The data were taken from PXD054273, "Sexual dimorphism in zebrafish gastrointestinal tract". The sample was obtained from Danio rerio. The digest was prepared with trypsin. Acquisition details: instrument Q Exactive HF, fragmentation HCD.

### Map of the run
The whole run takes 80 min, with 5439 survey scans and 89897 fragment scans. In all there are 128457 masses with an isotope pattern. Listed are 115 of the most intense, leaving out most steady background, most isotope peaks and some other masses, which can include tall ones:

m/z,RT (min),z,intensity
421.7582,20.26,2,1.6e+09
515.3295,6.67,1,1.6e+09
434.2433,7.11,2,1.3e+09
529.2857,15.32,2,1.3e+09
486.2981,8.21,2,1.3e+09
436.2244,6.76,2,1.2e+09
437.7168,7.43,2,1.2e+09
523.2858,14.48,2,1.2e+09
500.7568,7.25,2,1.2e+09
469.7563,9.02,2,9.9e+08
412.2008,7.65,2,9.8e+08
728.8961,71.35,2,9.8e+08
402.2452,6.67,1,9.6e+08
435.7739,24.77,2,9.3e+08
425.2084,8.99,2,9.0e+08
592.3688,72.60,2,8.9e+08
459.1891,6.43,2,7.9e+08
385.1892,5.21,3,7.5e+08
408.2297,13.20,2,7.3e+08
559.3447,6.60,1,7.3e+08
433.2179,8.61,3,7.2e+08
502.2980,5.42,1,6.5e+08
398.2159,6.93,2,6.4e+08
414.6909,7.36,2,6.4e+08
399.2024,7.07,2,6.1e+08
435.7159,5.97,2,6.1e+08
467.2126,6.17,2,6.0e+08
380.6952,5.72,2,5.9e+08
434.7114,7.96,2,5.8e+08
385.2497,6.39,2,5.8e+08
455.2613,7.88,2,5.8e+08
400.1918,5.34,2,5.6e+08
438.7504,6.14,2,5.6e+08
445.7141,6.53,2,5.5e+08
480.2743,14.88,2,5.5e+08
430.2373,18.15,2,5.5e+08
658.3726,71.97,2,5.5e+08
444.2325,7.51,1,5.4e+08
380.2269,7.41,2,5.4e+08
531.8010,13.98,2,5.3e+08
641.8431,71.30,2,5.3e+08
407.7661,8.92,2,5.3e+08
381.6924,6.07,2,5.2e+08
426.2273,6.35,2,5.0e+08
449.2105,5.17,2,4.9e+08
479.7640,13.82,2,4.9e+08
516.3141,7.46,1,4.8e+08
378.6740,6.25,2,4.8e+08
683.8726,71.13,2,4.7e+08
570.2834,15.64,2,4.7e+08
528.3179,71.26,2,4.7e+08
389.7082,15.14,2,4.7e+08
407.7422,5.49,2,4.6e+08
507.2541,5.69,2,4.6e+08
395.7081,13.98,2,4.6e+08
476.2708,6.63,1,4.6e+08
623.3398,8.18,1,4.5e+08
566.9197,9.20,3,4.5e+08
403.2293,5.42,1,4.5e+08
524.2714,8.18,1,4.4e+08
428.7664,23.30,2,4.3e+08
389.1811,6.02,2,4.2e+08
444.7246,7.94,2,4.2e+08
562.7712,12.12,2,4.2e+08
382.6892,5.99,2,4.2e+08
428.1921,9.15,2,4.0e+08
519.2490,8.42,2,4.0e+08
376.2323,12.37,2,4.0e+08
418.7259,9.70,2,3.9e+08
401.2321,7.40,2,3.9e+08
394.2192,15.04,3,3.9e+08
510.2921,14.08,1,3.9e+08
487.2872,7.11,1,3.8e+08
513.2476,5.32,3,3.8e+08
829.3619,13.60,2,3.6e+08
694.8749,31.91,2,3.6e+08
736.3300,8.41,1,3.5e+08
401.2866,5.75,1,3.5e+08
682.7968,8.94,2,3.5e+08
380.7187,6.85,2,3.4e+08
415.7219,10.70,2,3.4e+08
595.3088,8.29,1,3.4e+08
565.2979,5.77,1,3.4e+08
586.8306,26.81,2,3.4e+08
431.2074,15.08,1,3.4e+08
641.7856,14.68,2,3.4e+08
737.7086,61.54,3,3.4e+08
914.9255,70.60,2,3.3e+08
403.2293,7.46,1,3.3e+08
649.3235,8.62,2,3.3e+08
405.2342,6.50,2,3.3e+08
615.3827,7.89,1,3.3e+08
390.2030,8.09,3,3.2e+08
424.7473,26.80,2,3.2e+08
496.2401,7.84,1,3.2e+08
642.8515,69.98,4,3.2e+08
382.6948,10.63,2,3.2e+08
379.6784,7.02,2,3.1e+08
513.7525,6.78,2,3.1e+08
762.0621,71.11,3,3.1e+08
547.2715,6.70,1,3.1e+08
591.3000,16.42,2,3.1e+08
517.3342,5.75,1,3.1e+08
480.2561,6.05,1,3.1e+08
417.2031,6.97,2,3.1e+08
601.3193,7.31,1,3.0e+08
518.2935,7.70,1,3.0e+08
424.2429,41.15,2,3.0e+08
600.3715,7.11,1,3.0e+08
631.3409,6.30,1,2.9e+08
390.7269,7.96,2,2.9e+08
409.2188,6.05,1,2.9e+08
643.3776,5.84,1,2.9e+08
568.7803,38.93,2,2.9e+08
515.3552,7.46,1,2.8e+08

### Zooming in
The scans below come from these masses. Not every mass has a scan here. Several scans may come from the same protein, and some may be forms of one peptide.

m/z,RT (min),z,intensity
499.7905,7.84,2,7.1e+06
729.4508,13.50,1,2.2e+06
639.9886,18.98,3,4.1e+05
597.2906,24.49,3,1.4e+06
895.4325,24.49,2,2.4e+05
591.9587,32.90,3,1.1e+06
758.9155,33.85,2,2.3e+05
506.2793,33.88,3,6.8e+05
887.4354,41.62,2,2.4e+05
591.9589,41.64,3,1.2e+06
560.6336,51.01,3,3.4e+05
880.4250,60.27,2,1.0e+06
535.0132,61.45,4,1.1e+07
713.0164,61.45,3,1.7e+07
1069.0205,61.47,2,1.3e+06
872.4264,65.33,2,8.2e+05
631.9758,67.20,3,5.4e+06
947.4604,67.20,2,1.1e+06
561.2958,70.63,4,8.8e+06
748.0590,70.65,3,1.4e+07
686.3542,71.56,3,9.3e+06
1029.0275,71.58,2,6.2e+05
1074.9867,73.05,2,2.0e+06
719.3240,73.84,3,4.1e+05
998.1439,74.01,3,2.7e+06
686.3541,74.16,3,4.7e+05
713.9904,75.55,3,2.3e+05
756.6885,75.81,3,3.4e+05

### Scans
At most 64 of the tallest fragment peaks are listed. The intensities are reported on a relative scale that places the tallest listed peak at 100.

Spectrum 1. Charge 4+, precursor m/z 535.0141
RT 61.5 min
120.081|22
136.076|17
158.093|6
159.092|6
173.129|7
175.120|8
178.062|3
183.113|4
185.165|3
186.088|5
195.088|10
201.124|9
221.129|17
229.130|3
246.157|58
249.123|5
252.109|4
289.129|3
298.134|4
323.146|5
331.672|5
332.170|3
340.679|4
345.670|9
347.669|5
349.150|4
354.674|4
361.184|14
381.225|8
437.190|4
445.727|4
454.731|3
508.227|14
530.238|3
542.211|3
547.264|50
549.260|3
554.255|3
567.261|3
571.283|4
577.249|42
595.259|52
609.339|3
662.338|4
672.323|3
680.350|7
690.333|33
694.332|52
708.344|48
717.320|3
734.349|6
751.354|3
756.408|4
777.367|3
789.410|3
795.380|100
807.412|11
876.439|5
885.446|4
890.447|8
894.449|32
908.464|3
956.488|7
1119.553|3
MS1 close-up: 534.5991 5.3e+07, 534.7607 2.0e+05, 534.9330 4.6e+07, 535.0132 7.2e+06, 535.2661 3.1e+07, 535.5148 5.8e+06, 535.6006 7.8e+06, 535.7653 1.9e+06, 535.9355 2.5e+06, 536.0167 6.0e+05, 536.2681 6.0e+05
Fragment matches: 120.081 imm. F; 136.076 imm. Y; 381.225 y3+; 890.447 y15++; 956.488 y8+; 734.349 b6+; 571.283 b5+; 885.446 y7+; 445.727 y15++++; 756.408 y6+; 1119.553 y9+; 717.320 b6-NH3+; 609.339 y5+; 554.255 b5-NH3+
Match: DKNVNYVNAYAEFVEPHK - 0.90
Source protein: thioredoxin-disulfide reductase (NADPH) (txnrd3, A0A8M1PCD1)
Likely co-fragmented peptide: GHGAGGASIVTFWDAR/3 at m/z 534.60, with 175.120 y1+; 195.088 b2+; 246.157 y2+; 252.109 b3+; 323.146 b4+; 361.184 y3+; 437.190 b6+; 508.227 b7+; 547.264 y4+; 595.259 b8+; 694.332 y5+; 708.344 b9+; 795.380 y6+; 807.412 b10+; 894.449 y7+; 908.464 b11+

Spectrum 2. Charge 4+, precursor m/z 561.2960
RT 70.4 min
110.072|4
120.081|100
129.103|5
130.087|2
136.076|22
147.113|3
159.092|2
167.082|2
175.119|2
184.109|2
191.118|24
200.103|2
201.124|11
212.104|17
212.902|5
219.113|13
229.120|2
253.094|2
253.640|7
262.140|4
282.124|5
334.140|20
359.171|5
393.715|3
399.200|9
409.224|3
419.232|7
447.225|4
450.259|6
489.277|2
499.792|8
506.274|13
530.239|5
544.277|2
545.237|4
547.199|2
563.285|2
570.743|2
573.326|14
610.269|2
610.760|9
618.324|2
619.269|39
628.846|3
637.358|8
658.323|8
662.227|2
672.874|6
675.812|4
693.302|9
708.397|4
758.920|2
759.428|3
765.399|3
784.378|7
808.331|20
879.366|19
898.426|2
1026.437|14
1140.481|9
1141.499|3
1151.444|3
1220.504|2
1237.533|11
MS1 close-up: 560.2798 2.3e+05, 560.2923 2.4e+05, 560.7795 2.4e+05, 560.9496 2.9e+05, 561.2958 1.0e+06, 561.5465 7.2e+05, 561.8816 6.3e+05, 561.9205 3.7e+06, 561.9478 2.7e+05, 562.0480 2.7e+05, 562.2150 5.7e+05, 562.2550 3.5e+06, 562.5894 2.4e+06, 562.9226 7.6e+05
Fragment matches: 120.081 imm. F; 136.076 imm. Y; 573.326 y10++; 506.274 y14+++; 499.792 y9++; 637.358 y11++; 450.259 y8++; 672.874 y12++; 708.397 y13++; 393.715 y7++; 628.846 y11-NH3++; 759.428 y14++ 13C; 758.920 y14++; 175.119 y1+; 898.426 b8+; 563.285 b5+
Match: GKETFYTAAQFVLATGERPR - 0.99
Source protein: thioredoxin-disulfide reductase (NADPH) (txnrd3, A0A8M1PCD1)
Likely co-fragmented peptide: FADLPNFADYMHDK/3 at m/z 561.92, with 147.113 y1+; 219.113 b2+; 262.140 y2+; 334.140 b3+; 399.200 y3+; 447.225 b4+; 530.239 y4+; 544.277 b5+; 658.323 b6+; 693.302 y5+; 808.331 y6+; 879.366 y7+; 1026.437 y8+; 1140.481 y9+; 1237.533 y10+

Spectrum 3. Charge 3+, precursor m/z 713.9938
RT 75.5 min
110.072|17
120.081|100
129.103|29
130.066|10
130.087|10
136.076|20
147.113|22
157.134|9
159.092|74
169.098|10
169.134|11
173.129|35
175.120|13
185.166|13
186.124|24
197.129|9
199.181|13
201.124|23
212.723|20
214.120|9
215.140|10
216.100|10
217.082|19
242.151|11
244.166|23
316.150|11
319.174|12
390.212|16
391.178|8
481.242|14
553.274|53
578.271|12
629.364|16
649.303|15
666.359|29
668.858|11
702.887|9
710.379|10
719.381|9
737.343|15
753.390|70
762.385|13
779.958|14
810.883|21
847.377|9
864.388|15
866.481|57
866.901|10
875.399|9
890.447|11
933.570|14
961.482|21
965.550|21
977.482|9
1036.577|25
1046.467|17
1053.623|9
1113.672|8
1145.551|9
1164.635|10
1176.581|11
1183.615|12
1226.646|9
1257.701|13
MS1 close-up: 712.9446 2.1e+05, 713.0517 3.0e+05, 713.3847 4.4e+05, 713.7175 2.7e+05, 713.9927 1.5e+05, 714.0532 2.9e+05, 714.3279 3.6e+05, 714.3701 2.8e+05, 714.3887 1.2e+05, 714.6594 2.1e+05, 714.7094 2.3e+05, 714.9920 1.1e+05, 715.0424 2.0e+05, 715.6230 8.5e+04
Fragment matches: 120.081 imm. F; 159.092 imm. W; 129.103 y1-H2O+; 147.113 y1+; 810.883 y13++; 110.072 imm. H; 1046.467 y8+; 737.343 y12++; 130.087 y1-NH3+; 866.901 y14-NH3++; 1145.551 y9+; 875.399 y14++; 391.178 b3+
Match: FGWEFAEQVTHNWETMK - 0.90
Source protein: thioredoxin-disulfide reductase (NADPH) (txnrd3, A0A8M1PCD1)

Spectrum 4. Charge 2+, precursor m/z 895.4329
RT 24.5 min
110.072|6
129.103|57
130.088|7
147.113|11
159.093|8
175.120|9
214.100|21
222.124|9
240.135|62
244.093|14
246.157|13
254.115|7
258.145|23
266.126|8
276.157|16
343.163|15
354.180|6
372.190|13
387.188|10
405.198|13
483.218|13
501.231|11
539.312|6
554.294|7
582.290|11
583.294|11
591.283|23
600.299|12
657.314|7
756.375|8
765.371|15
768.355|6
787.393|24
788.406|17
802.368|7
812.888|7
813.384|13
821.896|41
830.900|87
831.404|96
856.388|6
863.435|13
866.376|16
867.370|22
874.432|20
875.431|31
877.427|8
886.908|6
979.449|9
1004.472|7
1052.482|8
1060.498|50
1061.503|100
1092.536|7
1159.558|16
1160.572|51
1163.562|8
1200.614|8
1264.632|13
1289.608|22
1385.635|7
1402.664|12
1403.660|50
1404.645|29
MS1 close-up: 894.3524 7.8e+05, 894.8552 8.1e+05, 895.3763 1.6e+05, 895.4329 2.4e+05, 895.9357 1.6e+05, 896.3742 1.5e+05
Fragment matches: 866.376 y8+; 765.371 y14++; 1264.632 y12+; 246.157 y2+; 863.435 p-CH4SO++; 582.290 y11++; 175.120 y1+; 979.449 y9+; 756.375 y14-H2O++; 1163.562 y11+; 1092.536 y10+; 802.368 y8-CH4SO+; 110.072 imm. H; 886.908 p-NH3++
Match: LM[Oxidation]HQTALLGTAM[Oxidation]EDAR - 0.90
Source protein: thioredoxin-disulfide reductase (NADPH) (txnrd3, A0A8M1PCD1)

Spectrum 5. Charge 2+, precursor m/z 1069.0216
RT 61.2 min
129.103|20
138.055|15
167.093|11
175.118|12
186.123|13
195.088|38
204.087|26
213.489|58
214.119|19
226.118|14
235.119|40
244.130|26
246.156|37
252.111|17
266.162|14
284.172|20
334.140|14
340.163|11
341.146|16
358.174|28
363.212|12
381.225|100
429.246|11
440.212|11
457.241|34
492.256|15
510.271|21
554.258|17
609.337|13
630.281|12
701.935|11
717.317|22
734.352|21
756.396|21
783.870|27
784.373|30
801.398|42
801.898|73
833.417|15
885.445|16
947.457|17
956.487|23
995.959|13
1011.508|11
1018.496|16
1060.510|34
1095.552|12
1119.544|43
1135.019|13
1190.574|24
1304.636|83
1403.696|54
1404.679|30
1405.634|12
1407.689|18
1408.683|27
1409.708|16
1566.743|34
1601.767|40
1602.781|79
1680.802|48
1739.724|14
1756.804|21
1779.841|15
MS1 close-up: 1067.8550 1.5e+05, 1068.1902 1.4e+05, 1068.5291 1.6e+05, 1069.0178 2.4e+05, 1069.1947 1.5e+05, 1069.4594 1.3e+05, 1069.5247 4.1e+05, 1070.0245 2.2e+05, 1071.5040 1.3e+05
The same neutral mass as scan 1, at another charge and at about the same time. Recurring here: scan 1's b6+, y3+, y5+, y6+, y7+, y8+ and y9+.
Fragment matches: 381.225 y3+; 1304.636 y11+; 1403.696 y12+; 1680.802 y14+; 1119.544 y9+; 235.119 internal-PH; 457.241 b4+; 1060.510 p-NH3++; 1566.743 y13+; 784.373 y13++ 13C; 358.174 b3+; 783.870 y13++; 244.130 b2+; 1190.574 y10+; 956.487 y8+; 717.317 b6-NH3+; 734.352 b6+; 756.396 y6+; 510.271 y4+; 1756.804 b15+; 129.103 y1-H2O+; 284.172 y2+; 214.119 internal-NV; 947.457 b8+; 554.258 b5-NH3+; 885.445 y7+; 341.146 b3-NH3+; 1018.496 b9+; 1779.841 y15+; 833.417 b7+; 492.256 y4-H2O+; 266.162 y2-H2O+; 226.118 b2-H2O+; 995.959 b17++; 186.123 internal-NV-CO; 609.337 y5+; 363.212 y3-H2O+; 1011.508 y17++; 340.163 b3-H2O+; 440.212 b4-NH3+; 429.246 a4+
Match: DKNVNYVNAYAEFVEPHK - 0.99
Source protein: thioredoxin-disulfide reductase (NADPH) (txnrd3, A0A8M1PCD1)

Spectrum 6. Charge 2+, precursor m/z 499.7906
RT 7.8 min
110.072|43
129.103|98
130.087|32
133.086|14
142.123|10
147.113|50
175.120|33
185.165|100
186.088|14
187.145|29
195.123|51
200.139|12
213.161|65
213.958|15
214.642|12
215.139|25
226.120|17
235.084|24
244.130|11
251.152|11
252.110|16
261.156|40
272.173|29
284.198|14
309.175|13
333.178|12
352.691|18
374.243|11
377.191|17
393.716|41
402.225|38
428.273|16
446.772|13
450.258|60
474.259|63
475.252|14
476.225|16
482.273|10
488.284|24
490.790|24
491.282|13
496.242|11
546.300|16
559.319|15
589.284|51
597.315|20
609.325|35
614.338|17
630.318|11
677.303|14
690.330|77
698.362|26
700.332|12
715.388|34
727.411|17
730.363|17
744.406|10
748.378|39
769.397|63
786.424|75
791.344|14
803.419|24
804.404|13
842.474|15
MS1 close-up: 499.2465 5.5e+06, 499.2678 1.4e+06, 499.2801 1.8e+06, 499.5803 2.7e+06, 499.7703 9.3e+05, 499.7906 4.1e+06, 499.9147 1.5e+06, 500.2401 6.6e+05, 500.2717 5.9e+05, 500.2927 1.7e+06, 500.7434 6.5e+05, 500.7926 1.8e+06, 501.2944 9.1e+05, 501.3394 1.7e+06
Against scan 2, this peptide measures about 1243.59 Da lighter. The peaks in common include scan 2's y1+, y7++ and y8++.
Fragment matches: 185.165 a2+; 786.424 y7+; 213.161 b2+; 769.397 y7-NH3+; 450.258 y8++; 393.716 y7++; 715.388 y6+; 175.120 y1+; 272.173 y2+; 698.362 y6-NH3+; 490.790 p-H2O++; 597.315 y5-NH3+; 727.411 b7+; 614.338 y5+; 428.273 y3+; 284.198 b3+; 491.282 p-NH3++
Match: VLATGERPR - 0.99
Source protein: thioredoxin-disulfide reductase (NADPH) (txnrd3, A0A8M1PCD1)

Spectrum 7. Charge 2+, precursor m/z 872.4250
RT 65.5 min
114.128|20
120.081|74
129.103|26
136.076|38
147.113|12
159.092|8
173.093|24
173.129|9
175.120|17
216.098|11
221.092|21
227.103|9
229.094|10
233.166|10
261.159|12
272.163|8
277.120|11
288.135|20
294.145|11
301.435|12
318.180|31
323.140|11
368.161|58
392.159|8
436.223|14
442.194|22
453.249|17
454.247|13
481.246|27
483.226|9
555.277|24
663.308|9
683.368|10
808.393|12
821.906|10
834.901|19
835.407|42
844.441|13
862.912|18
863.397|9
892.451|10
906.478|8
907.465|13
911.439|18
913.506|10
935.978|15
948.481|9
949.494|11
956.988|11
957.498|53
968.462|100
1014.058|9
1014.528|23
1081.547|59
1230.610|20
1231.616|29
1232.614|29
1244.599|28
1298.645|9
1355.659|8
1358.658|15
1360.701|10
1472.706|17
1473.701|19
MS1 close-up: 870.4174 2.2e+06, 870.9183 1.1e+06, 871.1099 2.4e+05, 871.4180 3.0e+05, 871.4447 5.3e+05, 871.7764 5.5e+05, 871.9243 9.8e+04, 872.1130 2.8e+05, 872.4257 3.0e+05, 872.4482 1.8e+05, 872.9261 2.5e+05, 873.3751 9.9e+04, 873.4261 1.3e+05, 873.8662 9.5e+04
Fragment matches: 968.462 y8+; 1081.547 y9+; 136.076 imm. Y; 1244.599 y10+; 173.093 b2+; 1473.701 y12+ 13C; 911.439 y7+; 1472.706 y12+; 175.120 y1+; 1358.658 y11+; 821.906 y14++; 663.308 b6+; 483.226 b5-NH3+; 272.163 b3+; 159.092 imm. W; 392.159 internal-NNY
Match: TAVNNYIGSLNW[Oxidation]GYR - 0.70
Source protein: thioredoxin-disulfide reductase (NADPH) (txnrd3, A0A8M1PCD1), if the peptide is right

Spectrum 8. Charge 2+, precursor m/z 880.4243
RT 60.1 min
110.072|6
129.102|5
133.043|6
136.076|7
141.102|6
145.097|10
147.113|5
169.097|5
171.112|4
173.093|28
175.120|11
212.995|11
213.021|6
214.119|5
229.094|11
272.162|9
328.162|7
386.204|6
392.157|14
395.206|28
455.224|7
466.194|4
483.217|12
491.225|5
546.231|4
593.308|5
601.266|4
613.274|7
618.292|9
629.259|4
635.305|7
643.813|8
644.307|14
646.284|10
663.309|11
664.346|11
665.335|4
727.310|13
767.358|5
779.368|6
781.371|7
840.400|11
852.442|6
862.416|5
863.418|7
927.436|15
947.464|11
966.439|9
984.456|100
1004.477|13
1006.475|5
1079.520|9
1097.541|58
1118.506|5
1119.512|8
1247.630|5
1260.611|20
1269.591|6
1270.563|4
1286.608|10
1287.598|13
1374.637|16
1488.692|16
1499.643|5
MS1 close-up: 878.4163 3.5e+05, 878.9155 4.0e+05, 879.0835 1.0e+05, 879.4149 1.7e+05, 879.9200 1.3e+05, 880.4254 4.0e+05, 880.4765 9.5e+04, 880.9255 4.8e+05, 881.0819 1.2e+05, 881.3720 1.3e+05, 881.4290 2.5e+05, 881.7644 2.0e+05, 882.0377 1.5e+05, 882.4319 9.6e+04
Fragment matches: 984.456 y8+; 1097.541 y9+; 395.206 y3+; 173.093 b2+; 1260.611 y10+; 1488.692 y12+; 1374.637 y11+; 927.436 y7+; 392.157 internal-NNY; 483.217 b5-NH3+; 663.309 b6+; 229.094 internal-NN; 175.120 y1+; 840.400 y6+; 145.097 a2+; 646.284 b6-NH3+; 272.162 b3+; 966.439 y8-H2O+; 1079.520 y9-H2O+; 613.274 y4+; 328.162 internal-VNN; 136.076 imm. Y; 386.204 b4+; 214.119 internal-VN; 491.225 internal-VNNY; 171.112 internal-AV
Match: TAVNNYIGSLNW[Dioxidation]GYR - 0.90
Source protein: thioredoxin-disulfide reductase (NADPH) (txnrd3, A0A8M1PCD1)

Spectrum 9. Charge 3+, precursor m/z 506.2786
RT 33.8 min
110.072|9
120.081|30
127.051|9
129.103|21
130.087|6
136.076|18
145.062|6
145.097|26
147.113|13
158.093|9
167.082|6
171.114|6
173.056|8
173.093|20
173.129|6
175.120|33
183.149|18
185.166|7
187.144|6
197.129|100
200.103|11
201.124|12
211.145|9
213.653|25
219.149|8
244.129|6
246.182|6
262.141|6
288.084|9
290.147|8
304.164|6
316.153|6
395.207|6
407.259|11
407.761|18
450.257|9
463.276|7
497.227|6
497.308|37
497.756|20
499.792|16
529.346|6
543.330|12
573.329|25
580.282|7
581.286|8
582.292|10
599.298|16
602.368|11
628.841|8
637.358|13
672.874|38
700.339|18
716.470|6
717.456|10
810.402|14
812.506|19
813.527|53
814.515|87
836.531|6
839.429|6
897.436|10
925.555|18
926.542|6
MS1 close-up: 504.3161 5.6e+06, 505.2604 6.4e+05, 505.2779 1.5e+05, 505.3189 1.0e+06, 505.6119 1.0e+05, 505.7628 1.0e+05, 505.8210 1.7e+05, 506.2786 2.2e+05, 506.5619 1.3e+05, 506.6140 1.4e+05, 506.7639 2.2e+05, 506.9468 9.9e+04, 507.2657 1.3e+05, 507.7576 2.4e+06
Relative to scan 2, this peptide measures about 725.34 Da lighter. Recurring here: that scan's y1+, y8++, y9++, y10++, y11++ and y12++.
Fragment matches: 672.874 y12++; 175.120 y1+; 120.081 imm. F; 145.097 a2+; 573.329 y10++; 173.093 b2+; 499.792 y9++; 637.358 y11++; 450.257 y8++; 158.093 y1-NH3+; 628.841 y11-NH3++; 244.129 b3+
Match: TAAQFVLATGERPR - 0.90
Source protein: thioredoxin-disulfide reductase (NADPH) (txnrd3, A0A8M1PCD1)

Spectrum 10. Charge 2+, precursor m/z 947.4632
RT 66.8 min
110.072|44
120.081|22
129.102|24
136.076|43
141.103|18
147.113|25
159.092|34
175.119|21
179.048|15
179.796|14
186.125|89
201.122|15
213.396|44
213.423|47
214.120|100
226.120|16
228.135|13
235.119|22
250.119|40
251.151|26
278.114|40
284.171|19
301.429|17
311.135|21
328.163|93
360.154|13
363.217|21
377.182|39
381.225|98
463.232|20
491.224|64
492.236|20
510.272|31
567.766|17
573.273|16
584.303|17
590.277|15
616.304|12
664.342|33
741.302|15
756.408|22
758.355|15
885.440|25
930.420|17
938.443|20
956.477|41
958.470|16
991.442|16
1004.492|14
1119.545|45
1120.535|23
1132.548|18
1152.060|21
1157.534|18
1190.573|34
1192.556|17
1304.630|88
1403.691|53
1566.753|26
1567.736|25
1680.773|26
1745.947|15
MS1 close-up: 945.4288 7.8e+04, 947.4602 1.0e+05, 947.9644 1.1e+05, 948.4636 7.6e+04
Compared with scan 1, this peptide measures about 243.12 Da lighter. The peaks in common include scan 1's y3+, y6+, y7+, y8+ and y9+. Shifted by that mass: scan 1's b5+ to 328.163 (b3+ here), b6+ to 491.224 (b4+ here).
Fragment matches: 214.120 b2+; 381.225 y3+; 328.163 b3+; 186.125 a2+; 1304.630 y11+; 491.224 b4+; 1403.691 y12+; 1119.545 y9+; 110.072 imm. H; 136.076 imm. Y; 956.477 y8+; 250.119 internal-NY-CO; 278.114 internal-NY; 377.182 internal-VNY; 1190.573 y10+; 510.272 y4+; 1566.753 y13+; 1680.773 y14+; 147.113 y1+; 885.440 y7+; 129.102 y1-H2O+; 120.081 imm. F; 756.408 y6+; 235.119 internal-PH; 311.135 b3-NH3+; 463.232 a4+; 938.443 b8+; 284.171 y2+; 573.273 b5-NH3+; 758.355 b7-NH3+
Match: NVNYVNAYAEFVEPHK - 0.99
Source protein: thioredoxin-disulfide reductase (NADPH) (txnrd3, A0A8M1PCD1)

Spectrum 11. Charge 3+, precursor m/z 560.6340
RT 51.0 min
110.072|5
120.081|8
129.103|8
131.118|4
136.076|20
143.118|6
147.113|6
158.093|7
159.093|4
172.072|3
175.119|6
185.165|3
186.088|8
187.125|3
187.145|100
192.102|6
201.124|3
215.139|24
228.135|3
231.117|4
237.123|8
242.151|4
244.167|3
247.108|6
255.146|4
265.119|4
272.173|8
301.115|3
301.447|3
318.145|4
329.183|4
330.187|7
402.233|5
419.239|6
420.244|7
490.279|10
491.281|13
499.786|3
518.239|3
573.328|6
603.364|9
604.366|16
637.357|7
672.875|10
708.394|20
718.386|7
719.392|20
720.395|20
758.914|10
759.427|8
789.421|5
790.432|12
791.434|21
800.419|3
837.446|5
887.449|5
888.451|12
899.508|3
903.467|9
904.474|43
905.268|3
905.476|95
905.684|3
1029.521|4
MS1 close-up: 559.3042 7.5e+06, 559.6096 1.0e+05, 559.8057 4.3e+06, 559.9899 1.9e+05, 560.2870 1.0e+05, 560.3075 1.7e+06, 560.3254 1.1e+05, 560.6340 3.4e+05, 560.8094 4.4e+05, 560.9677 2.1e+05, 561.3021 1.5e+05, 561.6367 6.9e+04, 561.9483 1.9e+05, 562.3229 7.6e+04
Against scan 9, the neutral mass is about 163.07 Da heavier. The peaks in common include that scan's y1+, y10++, y11++ and y12++.
Fragment matches: 708.394 y13++; 136.076 imm. Y; 491.281 y9-NH3++; 758.914 y14++; 672.875 y12++; 272.173 y2+; 120.081 imm. F; 237.123 a2+; 637.357 y11++; 158.093 y1-NH3+; 175.119 y1+; 573.328 y10++; 247.108 b2-H2O+; 318.145 b3-H2O+; 265.119 b2+; 255.146 y2-NH3+; 899.508 y8+
Match: YTAAQFVLATGERPR - 0.99
Source protein: thioredoxin-disulfide reductase (NADPH) (txnrd3, A0A8M1PCD1)

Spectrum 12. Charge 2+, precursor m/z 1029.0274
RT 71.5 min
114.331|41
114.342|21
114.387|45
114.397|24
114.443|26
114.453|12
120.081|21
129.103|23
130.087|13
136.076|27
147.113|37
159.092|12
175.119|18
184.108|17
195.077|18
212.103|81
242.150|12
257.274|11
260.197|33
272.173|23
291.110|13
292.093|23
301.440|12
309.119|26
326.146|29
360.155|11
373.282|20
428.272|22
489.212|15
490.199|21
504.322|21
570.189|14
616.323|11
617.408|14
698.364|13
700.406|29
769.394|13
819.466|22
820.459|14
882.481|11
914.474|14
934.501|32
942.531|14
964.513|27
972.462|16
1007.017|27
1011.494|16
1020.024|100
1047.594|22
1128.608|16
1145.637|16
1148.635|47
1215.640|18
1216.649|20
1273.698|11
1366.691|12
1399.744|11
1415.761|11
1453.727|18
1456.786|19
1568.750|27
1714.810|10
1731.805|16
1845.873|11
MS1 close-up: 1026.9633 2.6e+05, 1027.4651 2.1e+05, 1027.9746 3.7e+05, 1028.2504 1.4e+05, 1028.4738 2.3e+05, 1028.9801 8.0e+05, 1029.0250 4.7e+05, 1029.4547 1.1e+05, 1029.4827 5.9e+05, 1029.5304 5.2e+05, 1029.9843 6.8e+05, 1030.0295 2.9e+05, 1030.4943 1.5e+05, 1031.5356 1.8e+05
Relative to scan 6, this peptide measures about 1058.47 Da heavier. The peaks in common include scan 6's y1+, y2+ and y3+.
Fragment matches: 1020.024 p-H2O++; 964.513 y17++; 136.076 imm. Y; 272.173 y2+; 428.272 y3+; 120.081 imm. F; 175.119 y1+; 1145.637 y10+; 1128.608 y10-NH3+; 769.394 y7-NH3+; 698.364 y6-NH3+; 360.155 b3-H2O+; 1273.698 y11+; 882.481 y8-NH3+; 1415.761 y13+
Match: ETFYTAAQFVLATGERPR - 0.90
Source protein: thioredoxin-disulfide reductase (NADPH) (txnrd3, A0A8M1PCD1)

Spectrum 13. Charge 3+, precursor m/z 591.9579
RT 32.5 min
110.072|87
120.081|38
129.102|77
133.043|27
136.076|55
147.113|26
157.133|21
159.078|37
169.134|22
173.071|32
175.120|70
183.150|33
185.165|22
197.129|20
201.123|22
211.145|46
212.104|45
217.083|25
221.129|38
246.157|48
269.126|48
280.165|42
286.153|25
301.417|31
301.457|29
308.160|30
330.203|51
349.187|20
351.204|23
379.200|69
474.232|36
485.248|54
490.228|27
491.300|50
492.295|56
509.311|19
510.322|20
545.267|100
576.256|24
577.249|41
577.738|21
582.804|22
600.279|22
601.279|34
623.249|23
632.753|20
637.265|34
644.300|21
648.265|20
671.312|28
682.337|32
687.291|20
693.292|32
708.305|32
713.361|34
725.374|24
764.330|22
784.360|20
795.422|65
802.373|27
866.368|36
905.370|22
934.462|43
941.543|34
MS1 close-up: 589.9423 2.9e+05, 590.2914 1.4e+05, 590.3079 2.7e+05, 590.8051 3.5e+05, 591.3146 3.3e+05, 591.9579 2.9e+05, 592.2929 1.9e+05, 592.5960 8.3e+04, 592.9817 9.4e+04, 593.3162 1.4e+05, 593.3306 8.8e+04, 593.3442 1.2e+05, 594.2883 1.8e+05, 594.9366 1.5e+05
Against scan 4, this peptide measures about 16.00 Da lighter. The peaks in common include scan 4's y1+, y2+ and y8+.
Fragment matches: 110.072 imm. H; 175.120 y1+; 795.422 b7+; 246.157 y2+; 866.368 y8+; 637.265 y5+; 708.305 y6+; 682.337 b6+; 802.373 y8-CH4SO+; 490.228 y4+; 644.300 y6-CH4SO+
Match: LMHQTALLGTAM[Oxidation]EDAR - 0.99
Source protein: thioredoxin-disulfide reductase (NADPH) (txnrd3, A0A8M1PCD1)

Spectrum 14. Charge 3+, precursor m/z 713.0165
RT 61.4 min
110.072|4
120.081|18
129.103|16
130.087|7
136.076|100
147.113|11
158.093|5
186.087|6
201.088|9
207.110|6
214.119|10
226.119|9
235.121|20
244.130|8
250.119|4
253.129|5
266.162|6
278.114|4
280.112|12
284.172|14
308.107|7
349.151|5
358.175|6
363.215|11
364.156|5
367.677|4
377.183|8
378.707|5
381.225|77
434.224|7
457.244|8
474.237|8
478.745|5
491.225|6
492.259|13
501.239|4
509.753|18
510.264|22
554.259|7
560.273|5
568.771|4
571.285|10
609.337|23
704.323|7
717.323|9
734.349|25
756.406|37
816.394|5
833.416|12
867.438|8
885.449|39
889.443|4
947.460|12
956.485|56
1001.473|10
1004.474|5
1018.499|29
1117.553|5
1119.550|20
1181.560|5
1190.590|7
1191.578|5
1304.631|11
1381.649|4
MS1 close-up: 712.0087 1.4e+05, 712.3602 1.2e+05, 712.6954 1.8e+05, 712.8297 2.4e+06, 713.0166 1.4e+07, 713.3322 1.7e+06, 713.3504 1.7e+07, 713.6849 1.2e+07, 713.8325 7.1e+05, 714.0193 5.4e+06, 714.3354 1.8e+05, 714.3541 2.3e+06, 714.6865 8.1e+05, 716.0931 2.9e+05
The same neutral mass as scan 1, in a different charge state and at about the same time. Shared peaks include that scan's b5+, b6+, y3+, y5+, y6+, y7+, y8+ and y9+.
Fragment matches: 136.076 imm. Y; 381.225 y3+; 956.485 y8+; 885.449 y7+; 756.406 y6+; 1018.499 b9+; 734.349 b6+; 609.337 y5+; 510.264 y4+; 235.121 internal-PH; 1119.550 y9+; 120.081 imm. F; 509.753 b9++; 129.103 y1-H2O+; 284.172 y2+; 492.259 y4-H2O+; 833.416 b7+; 947.460 b8+; 363.215 y3-H2O+; 1304.631 y11+; 147.113 y1+; 1001.473 b9-NH3+; 571.285 b5+; 214.119 internal-NV; 226.119 b2-H2O+; 717.323 b6-NH3+; 201.088 internal-AE; 244.130 b2+; 474.237 b8++; 867.438 y7-H2O+; 377.183 internal-VNY; 457.244 b4+; 130.087 y1-NH3+; 1190.590 y10+; 434.224 y7-H2O++; 554.259 b5-NH3+; 358.175 b3+; 491.225 internal-NVNY; 186.087 internal-NA; 266.162 y2-H2O+; 158.093 internal-NA-CO; 378.707 y6++; 816.394 b7-NH3+; 349.151 internal-NAY; 560.273 y9++; 1181.560 b10+; 478.745 y8++; 250.119 internal-NY-CO; 1381.649 b12+; 501.239 b9-NH3++; 278.114 internal-NY; 367.677 b6++; 110.072 imm. H
Match: DKNVNYVNAYAEFVEPHK - 0.99
Source protein: thioredoxin-disulfide reductase (NADPH) (txnrd3, A0A8M1PCD1)

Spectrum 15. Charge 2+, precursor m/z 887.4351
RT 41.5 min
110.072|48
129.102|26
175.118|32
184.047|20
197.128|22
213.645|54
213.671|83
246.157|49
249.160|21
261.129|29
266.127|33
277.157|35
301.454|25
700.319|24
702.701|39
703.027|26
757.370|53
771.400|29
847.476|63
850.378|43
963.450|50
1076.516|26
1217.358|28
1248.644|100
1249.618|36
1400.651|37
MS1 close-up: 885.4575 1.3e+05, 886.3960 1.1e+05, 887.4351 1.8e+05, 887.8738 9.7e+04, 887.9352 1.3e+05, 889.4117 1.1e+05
Compared with scan 4, the neutral mass is about 16.00 Da lighter. Shared peaks include scan 4's y1+ and y2+. Moved by the same mass, divided by the ion's charge: that scan's y8+ to 850.378, y9+ to 963.450, y12+ to 1248.644, y14++ to 757.370.
Fragment matches: 1248.644 y12+; 757.370 y14++; 963.450 y9+; 246.157 y2+; 110.072 imm. H; 850.378 y8+; 175.118 y1+; 261.129 b2+; 197.128 b2-CH4SO+
Match: LM[Oxidation]HQTALLGTAMEDAR - 0.90
Source protein: thioredoxin-disulfide reductase (NADPH) (txnrd3, A0A8M1PCD1)

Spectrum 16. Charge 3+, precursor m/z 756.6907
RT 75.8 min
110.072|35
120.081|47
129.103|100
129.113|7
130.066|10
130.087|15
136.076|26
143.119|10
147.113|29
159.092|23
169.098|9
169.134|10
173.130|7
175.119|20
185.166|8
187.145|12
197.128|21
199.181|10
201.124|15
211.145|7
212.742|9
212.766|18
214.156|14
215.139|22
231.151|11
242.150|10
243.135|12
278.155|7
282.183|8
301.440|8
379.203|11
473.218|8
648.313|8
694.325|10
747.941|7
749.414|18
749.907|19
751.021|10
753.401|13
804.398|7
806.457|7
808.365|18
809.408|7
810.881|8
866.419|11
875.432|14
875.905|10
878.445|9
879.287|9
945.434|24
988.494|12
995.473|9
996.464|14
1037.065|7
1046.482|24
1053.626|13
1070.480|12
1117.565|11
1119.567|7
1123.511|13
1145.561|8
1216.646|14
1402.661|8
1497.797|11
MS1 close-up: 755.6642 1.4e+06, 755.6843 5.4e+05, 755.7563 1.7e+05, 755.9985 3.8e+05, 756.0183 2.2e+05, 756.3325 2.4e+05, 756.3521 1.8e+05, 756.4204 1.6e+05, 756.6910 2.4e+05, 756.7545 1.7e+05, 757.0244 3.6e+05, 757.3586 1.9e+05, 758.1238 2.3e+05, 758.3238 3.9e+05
Against scan 3, this peptide measures about 128.09 Da heavier. Recurring here: scan 3's y1+, y8+, y9+ and y13++.
Fragment matches: 129.103 y1-H2O+; 120.081 imm. F; 110.072 imm. H; 147.113 y1+; 945.434 y7+; 1046.482 y8+; 159.092 imm. W; 808.365 y6+; 130.087 y1-NH3+; 1123.511 b9+; 1070.480 y17++; 379.203 y3+; 866.419 b7+; 751.021 p-NH3+++; 694.325 y5+; 995.473 b8+; 810.881 y13++; 1145.561 y9+; 473.218 y7++; 1402.661 y11+; 648.313 b5+; 278.155 y2+
Match: KFGWEFAEQVTHNWETMK - 0.99
Source protein: thioredoxin-disulfide reductase (NADPH) (txnrd3, A0A8M1PCD1)

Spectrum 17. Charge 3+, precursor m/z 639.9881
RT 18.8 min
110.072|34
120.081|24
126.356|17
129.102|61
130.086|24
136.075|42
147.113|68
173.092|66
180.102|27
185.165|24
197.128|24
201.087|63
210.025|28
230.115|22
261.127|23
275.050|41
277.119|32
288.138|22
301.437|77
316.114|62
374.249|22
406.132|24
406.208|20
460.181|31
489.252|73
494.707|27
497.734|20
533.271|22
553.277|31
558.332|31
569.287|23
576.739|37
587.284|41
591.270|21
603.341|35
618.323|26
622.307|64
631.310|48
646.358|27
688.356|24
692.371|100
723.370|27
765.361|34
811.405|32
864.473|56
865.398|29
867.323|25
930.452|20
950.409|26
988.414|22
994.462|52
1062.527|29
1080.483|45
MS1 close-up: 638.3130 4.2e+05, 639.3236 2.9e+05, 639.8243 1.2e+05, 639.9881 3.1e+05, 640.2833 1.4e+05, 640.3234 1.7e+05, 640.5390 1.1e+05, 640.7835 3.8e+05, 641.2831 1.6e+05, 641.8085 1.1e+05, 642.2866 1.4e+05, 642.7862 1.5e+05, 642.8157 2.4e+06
Fragment matches: 147.113 y1+; 316.114 internal-EDA; 129.102 y1-H2O+; 994.462 y9+; 765.361 y6+; 110.072 imm. H; 811.405 b7+; 618.323 y5+; 130.086 y1-NH3+; 688.356 y13-NH3++; 197.128 b2-CH4SO+; 261.127 b2+; 374.249 y3+; 230.115 internal-GTA; 533.271 b10-NH3++; 406.208 b7++; 497.734 y9++
Match: LM[Oxidation]HQTALLGTAM[Oxidation]EDARK - 0.90
Source protein: thioredoxin-disulfide reductase (NADPH) (txnrd3, A0A8M1PCD1)

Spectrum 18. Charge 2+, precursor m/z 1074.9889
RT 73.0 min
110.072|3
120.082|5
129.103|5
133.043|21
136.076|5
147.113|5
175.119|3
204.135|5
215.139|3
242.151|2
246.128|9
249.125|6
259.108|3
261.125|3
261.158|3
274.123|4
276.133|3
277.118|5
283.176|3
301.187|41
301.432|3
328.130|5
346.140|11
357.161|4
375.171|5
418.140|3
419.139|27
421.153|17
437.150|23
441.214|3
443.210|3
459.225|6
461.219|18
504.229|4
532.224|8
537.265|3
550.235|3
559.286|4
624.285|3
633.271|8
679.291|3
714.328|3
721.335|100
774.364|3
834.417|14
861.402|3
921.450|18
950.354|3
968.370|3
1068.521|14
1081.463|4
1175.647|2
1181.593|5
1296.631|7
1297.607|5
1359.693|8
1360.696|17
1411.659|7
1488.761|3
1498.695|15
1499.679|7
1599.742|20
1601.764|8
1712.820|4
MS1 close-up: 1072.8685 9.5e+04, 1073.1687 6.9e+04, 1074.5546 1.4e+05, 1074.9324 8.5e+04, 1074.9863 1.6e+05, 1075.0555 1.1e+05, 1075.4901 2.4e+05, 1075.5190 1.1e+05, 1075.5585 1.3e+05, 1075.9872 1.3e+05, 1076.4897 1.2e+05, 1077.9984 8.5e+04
Fragment matches: 721.335 y6+; 301.187 y3+; 419.139 b3-H2O+; 437.150 b3+; 133.043 imm. C(cam); 1599.742 y14+; 461.219 y4+; 921.450 y8+; 421.153 internal-PYC[Carbamidomethyl]; 1498.695 y13+; 1068.521 y9+; 834.417 y7+; 246.128 internal-C[Carbamidomethyl]I-CO; 532.224 b4-H2O+; 633.271 b5-H2O+; 1296.631 y11+; 1411.659 y12+; 249.125 a2+; 147.113 y1+; 136.076 imm. Y; 120.082 imm. F; 204.135 y2+; 129.103 y1-H2O+; 375.171 internal-C[Carbamidomethyl]IT; 277.118 b2+; 274.123 internal-C[Carbamidomethyl]I; 357.161 internal-C[Carbamidomethyl]IT-H2O; 1712.820 y15+; 1081.463 b9+; 968.370 b8+; 261.125 internal-PY; 443.210 y4-H2O+; 950.354 b8-H2O+; 215.139 internal-IT; 261.158 internal-LF; 259.108 b2-H2O+; 624.285 y5+; 283.176 y3-H2O+; 550.235 b4+
Match: EFC[Carbamidomethyl]ITSDDLFSLPYC[Carbamidomethyl]PGK - 0.99
Source protein: thioredoxin-disulfide reductase (NADPH) (txnrd3, A0A8M1PCD1)

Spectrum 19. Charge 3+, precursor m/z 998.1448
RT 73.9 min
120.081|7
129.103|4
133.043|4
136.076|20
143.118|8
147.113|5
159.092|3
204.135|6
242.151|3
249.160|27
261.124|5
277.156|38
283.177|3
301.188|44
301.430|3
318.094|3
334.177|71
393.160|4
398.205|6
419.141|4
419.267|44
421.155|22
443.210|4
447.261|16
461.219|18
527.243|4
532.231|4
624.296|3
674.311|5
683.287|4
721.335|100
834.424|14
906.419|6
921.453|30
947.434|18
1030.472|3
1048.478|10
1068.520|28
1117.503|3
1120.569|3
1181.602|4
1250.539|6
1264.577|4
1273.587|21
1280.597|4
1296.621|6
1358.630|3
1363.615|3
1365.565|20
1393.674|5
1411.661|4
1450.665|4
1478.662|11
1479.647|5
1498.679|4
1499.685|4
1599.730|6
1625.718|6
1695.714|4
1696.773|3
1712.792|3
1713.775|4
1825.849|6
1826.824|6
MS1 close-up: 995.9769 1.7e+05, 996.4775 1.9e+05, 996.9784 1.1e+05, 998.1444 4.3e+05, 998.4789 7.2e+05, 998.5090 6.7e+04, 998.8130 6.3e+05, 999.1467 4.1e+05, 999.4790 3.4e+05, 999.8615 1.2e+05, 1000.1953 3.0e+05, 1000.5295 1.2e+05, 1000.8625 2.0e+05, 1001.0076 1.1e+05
Against scan 18, this peptide measures about 843.45 Da heavier. The peaks in common include scan 18's y6+, y7+, y8+, y9+, y11+, y12+, y13+ and y14+. Moved by the same mass: scan 18's b2+ to 1120.569 (b10+ here), b3+ to 1280.597 (b11+ here), b4+ to 1393.674 (b12+ here).
Fragment matches: 721.335 y6+; 334.177 b3+; 419.267 a4+; 301.188 y3+; 277.156 b2+; 921.453 y8+; 1068.520 y9+; 249.160 a2+; 421.155 internal-PYC[Carbamidomethyl]; 1273.587 y22++; 136.076 imm. Y; 461.219 y4+; 447.261 b4+; 834.424 y7+; 120.081 imm. F; 204.135 y2+; 1599.730 y14+; 1296.621 y11+; 906.419 b16++; 398.205 internal-PGDK; 147.113 y1+; 674.311 internal-PGDKEF; 1393.674 b12+; 261.124 internal-PY; 1499.685 y13+ 13C; 1411.661 y12+; 1264.577 y22-H2O++; 129.103 y1-H2O+; 1181.602 y10+; 1498.679 y13+; 419.141 internal-TSDD; 527.243 internal-PGDKE; 133.043 imm. C(cam); 443.210 y4-H2O+; 1280.597 b11+; 1358.630 y24++; 318.094 internal-SDD; 283.177 y3-H2O+; 1120.569 b10+
Match: YLGIPGDKEFC[Carbamidomethyl]ITSDDLFSLPYC[Carbamidomethyl]PGK - 0.99
Source protein: thioredoxin-disulfide reductase (NADPH) (txnrd3, A0A8M1PCD1)

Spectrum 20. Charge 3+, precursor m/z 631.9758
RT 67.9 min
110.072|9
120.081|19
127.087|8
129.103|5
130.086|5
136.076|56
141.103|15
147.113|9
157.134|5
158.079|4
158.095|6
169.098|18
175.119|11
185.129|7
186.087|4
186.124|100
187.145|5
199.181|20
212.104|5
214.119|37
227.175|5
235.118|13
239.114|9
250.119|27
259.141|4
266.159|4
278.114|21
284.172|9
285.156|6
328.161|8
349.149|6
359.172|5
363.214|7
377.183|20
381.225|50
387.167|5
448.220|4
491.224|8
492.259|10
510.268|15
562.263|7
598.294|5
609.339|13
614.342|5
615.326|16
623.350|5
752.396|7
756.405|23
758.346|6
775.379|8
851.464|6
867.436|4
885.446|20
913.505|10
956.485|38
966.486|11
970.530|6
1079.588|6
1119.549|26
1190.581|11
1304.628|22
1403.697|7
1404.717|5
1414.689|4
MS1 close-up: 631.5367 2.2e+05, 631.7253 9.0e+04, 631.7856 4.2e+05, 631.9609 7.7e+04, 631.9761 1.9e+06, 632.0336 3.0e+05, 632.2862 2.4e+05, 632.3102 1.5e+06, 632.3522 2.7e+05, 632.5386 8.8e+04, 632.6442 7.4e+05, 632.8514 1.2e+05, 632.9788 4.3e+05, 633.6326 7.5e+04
Same neutral mass as scan 10, at another charge. The peaks in common include scan 10's y4+, y6+, y7+, y8+, y9+, y10+, y11+ and y12+.
Fragment matches: 186.124 a2+; 136.076 imm. Y; 381.225 y3+; 956.485 y8+; 214.119 b2+; 250.119 internal-NY-CO; 1119.549 y9+; 756.405 y6+; 1304.628 y11+; 278.114 internal-NY; 377.183 internal-VNY; 885.446 y7+; 120.081 imm. F; 510.268 y4+; 609.339 y5+; 235.118 internal-PH; 1190.581 y10+; 492.259 y4-H2O+; 284.172 y2+; 110.072 imm. H; 147.113 y1+; 775.379 b7+; 328.161 b3+; 491.224 b4+; 363.214 y3-H2O+; 1403.697 y12+; 758.346 b7-NH3+; 349.149 internal-NAY; 285.156 internal-VNA; 129.103 y1-H2O+; 130.086 y1-NH3+; 186.087 internal-NA; 867.436 y7-H2O+; 266.159 y2-H2O+; 448.220 internal-YVNA
Match: NVNYVNAYAEFVEPHK - 0.99
Source protein: thioredoxin-disulfide reductase (NADPH) (txnrd3, A0A8M1PCD1)
Likely co-fragmented peptide: LALDVEIATYR/2 at m/z 632.35, with 175.119 y1+; 185.129 b2+; 623.350 y5+; 752.396 y6+; 851.464 y7+; 966.486 y8+

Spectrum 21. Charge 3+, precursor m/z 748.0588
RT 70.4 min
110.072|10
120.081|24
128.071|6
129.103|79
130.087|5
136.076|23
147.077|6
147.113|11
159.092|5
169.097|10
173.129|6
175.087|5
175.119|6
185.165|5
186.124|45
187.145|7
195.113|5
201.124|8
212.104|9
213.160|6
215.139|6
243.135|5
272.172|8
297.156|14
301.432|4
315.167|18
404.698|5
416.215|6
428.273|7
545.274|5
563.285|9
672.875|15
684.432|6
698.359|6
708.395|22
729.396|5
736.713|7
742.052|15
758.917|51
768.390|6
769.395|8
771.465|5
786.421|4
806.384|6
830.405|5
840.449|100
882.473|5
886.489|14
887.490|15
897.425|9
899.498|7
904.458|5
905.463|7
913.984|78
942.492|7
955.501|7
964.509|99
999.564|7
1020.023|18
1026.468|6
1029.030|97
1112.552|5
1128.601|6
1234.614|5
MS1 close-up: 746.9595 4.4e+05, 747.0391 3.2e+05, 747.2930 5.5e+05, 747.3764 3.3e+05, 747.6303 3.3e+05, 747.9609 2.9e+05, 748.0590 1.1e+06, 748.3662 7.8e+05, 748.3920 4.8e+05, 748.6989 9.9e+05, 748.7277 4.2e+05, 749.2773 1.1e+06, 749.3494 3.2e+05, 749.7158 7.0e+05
Same neutral mass as scan 2, in a different charge state and at about the same time. Recurring here: scan 2's b5+, y1+, y12++, y13++ and y14++.
Fragment matches: 840.449 y15++; 964.509 y17++; 1029.030 y18++; 913.984 y16++; 758.917 y14++; 186.124 b2+; 120.081 imm. F; 136.076 imm. Y; 708.395 y13++; 315.167 b3+; 1020.023 y18-H2O++; 742.052 p-H2O+++; 672.875 y12++; 297.156 b3-H2O+; 169.097 b2-NH3+; 563.285 b5+; 769.395 y7-NH3+; 272.172 y2+; 955.501 y17-H2O++; 428.273 y3+; 905.463 y16-NH3++; 175.119 y1+; 416.215 b4+; 698.359 y6-NH3+; 213.160 internal-VL; 545.274 b5-H2O+; 882.473 y8-NH3+; 185.165 internal-VL-CO; 786.421 y7+
Match: GKETFYTAAQFVLATGERPR - 0.99
Source protein: thioredoxin-disulfide reductase (NADPH) (txnrd3, A0A8M1PCD1)

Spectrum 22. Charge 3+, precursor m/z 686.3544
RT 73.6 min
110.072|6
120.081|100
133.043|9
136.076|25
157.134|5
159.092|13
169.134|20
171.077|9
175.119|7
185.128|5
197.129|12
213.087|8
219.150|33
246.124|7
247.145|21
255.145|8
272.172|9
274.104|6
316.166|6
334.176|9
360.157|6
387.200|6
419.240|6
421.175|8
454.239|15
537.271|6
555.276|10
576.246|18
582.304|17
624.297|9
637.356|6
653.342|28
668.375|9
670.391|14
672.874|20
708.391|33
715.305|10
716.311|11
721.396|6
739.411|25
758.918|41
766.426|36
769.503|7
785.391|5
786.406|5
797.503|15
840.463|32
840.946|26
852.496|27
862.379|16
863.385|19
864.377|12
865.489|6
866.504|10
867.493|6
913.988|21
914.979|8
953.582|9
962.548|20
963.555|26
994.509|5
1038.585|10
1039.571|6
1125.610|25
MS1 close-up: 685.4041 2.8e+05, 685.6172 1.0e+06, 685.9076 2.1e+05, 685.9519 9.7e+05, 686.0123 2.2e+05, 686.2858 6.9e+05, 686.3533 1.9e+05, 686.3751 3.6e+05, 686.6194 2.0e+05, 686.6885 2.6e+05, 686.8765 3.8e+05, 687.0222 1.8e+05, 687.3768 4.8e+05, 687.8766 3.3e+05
Compared with scan 21, the neutral mass is about 185.11 Da lighter. Shared peaks include scan 21's y1+, y2+, y12++, y13++, y14++ and y16++.
Fragment matches: 120.081 imm. F; 758.918 y14++; 708.391 y13++; 136.076 imm. Y; 913.988 y16++; 672.874 y12++; 272.172 y2+; 213.087 b2-H2O+; 255.145 y2-NH3+; 175.119 y1+; 637.356 y11++; 360.157 b3-H2O+
Match: ETFYTAAQFVLATGERPR - 0.99
Source protein: thioredoxin-disulfide reductase (NADPH) (txnrd3, A0A8M1PCD1)

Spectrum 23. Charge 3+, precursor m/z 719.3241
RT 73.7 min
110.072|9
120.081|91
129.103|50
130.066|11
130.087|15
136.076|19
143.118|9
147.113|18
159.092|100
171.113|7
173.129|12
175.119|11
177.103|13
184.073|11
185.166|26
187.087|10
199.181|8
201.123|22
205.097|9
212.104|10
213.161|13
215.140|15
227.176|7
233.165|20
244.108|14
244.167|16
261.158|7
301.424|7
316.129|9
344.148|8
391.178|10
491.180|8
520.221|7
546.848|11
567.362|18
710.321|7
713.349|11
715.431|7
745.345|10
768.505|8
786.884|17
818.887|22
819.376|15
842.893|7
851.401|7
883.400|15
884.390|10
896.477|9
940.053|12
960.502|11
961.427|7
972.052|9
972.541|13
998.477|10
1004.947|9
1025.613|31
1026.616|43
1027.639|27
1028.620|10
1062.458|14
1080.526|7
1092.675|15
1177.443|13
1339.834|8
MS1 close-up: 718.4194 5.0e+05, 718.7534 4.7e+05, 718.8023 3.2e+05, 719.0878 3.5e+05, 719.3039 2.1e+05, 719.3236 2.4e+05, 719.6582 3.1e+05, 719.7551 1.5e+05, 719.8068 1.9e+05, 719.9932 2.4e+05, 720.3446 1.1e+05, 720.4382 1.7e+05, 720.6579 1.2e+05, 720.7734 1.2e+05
Against scan 3, the neutral mass is about 15.99 Da heavier. The peaks in common include scan 3's b3+ and y1+. Moved by the same mass, divided by the ion's charge: scan 3's y12++ to 745.345, y14++ to 883.400.
Fragment matches: 159.092 imm. W; 120.081 imm. F; 129.103 y1-H2O+; 147.113 y1+; 130.087 y1-NH3+; 883.400 y14++; 177.103 a2+; 713.349 y12-CH4SO++; 998.477 y8-CH4SO+; 391.178 b3+; 745.345 y12++; 187.087 b2-H2O+; 1004.947 y16++; 110.072 imm. H; 205.097 b2+; 710.321 y5+; 520.221 b4+; 851.401 y14-CH4SO++; 961.427 y7+
Match: FGWEFAEQVTHNWETM[Oxidation]K - 0.99
Source protein: thioredoxin-disulfide reductase (NADPH) (txnrd3, A0A8M1PCD1)

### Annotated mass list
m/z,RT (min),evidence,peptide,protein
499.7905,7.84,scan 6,VLATGERPR,txnrd3
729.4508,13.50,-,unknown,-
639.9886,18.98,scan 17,LM[Oxidation]HQTALLGTAM[Oxidation]EDARK,txnrd3
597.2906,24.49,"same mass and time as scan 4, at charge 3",LM[Oxidation]HQTALLGTAM[Oxidation]EDAR,txnrd3
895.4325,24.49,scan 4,LM[Oxidation]HQTALLGTAM[Oxidation]EDAR,txnrd3
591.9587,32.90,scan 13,LMHQTALLGTAM[Oxidation]EDAR,txnrd3
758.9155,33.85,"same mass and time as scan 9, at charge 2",TAAQFVLATGERPR,txnrd3
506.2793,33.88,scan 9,TAAQFVLATGERPR,txnrd3
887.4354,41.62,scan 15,LM[Oxidation]HQTALLGTAMEDAR,txnrd3
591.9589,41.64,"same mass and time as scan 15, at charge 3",LM[Oxidation]HQTALLGTAMEDAR,txnrd3
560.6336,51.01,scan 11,YTAAQFVLATGERPR,txnrd3
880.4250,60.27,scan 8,TAVNNYIGSLNW[Dioxidation]GYR,txnrd3
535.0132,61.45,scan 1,DKNVNYVNAYAEFVEPHK,txnrd3
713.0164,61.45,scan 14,DKNVNYVNAYAEFVEPHK,txnrd3
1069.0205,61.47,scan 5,DKNVNYVNAYAEFVEPHK,txnrd3
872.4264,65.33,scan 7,TAVNNYIGSLNW[Oxidation]GYR (uncertain),"txnrd3, if the peptide is right"
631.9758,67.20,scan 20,NVNYVNAYAEFVEPHK,txnrd3
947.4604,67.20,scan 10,NVNYVNAYAEFVEPHK,txnrd3
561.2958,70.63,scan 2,GKETFYTAAQFVLATGERPR,txnrd3
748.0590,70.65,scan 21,GKETFYTAAQFVLATGERPR,txnrd3
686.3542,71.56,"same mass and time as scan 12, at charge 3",ETFYTAAQFVLATGERPR,txnrd3
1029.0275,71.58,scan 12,ETFYTAAQFVLATGERPR,txnrd3
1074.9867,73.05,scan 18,EFC[Carbamidomethyl]ITSDDLFSLPYC[Carbamidomethyl]PGK,txnrd3
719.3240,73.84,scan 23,FGWEFAEQVTHNWETM[Oxidation]K,txnrd3
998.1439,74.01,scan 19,YLGIPGDKEFC[Carbamidomethyl]ITSDDLFSLPYC[Carbamidomethyl]PGK,txnrd3
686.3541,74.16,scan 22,ETFYTAAQFVLATGERPR,txnrd3
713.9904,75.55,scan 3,FGWEFAEQVTHNWETMK,txnrd3
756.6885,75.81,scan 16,KFGWEFAEQVTHNWETMK,txnrd3

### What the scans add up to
- Scans 1, 2, 3, 4, 5, 6, 8, 9, 10, 11, 12, 13, 14, 15, 16, 17, 18, 19, 20, 21, 22 and 23: 14 peptides of thioredoxin-disulfide reductase (NADPH) (txnrd3, A0A8M1PCD1). These scans cover residues 172-220, 225-242 and 250-295 of its 602 residues. Scan 7 may belong here too.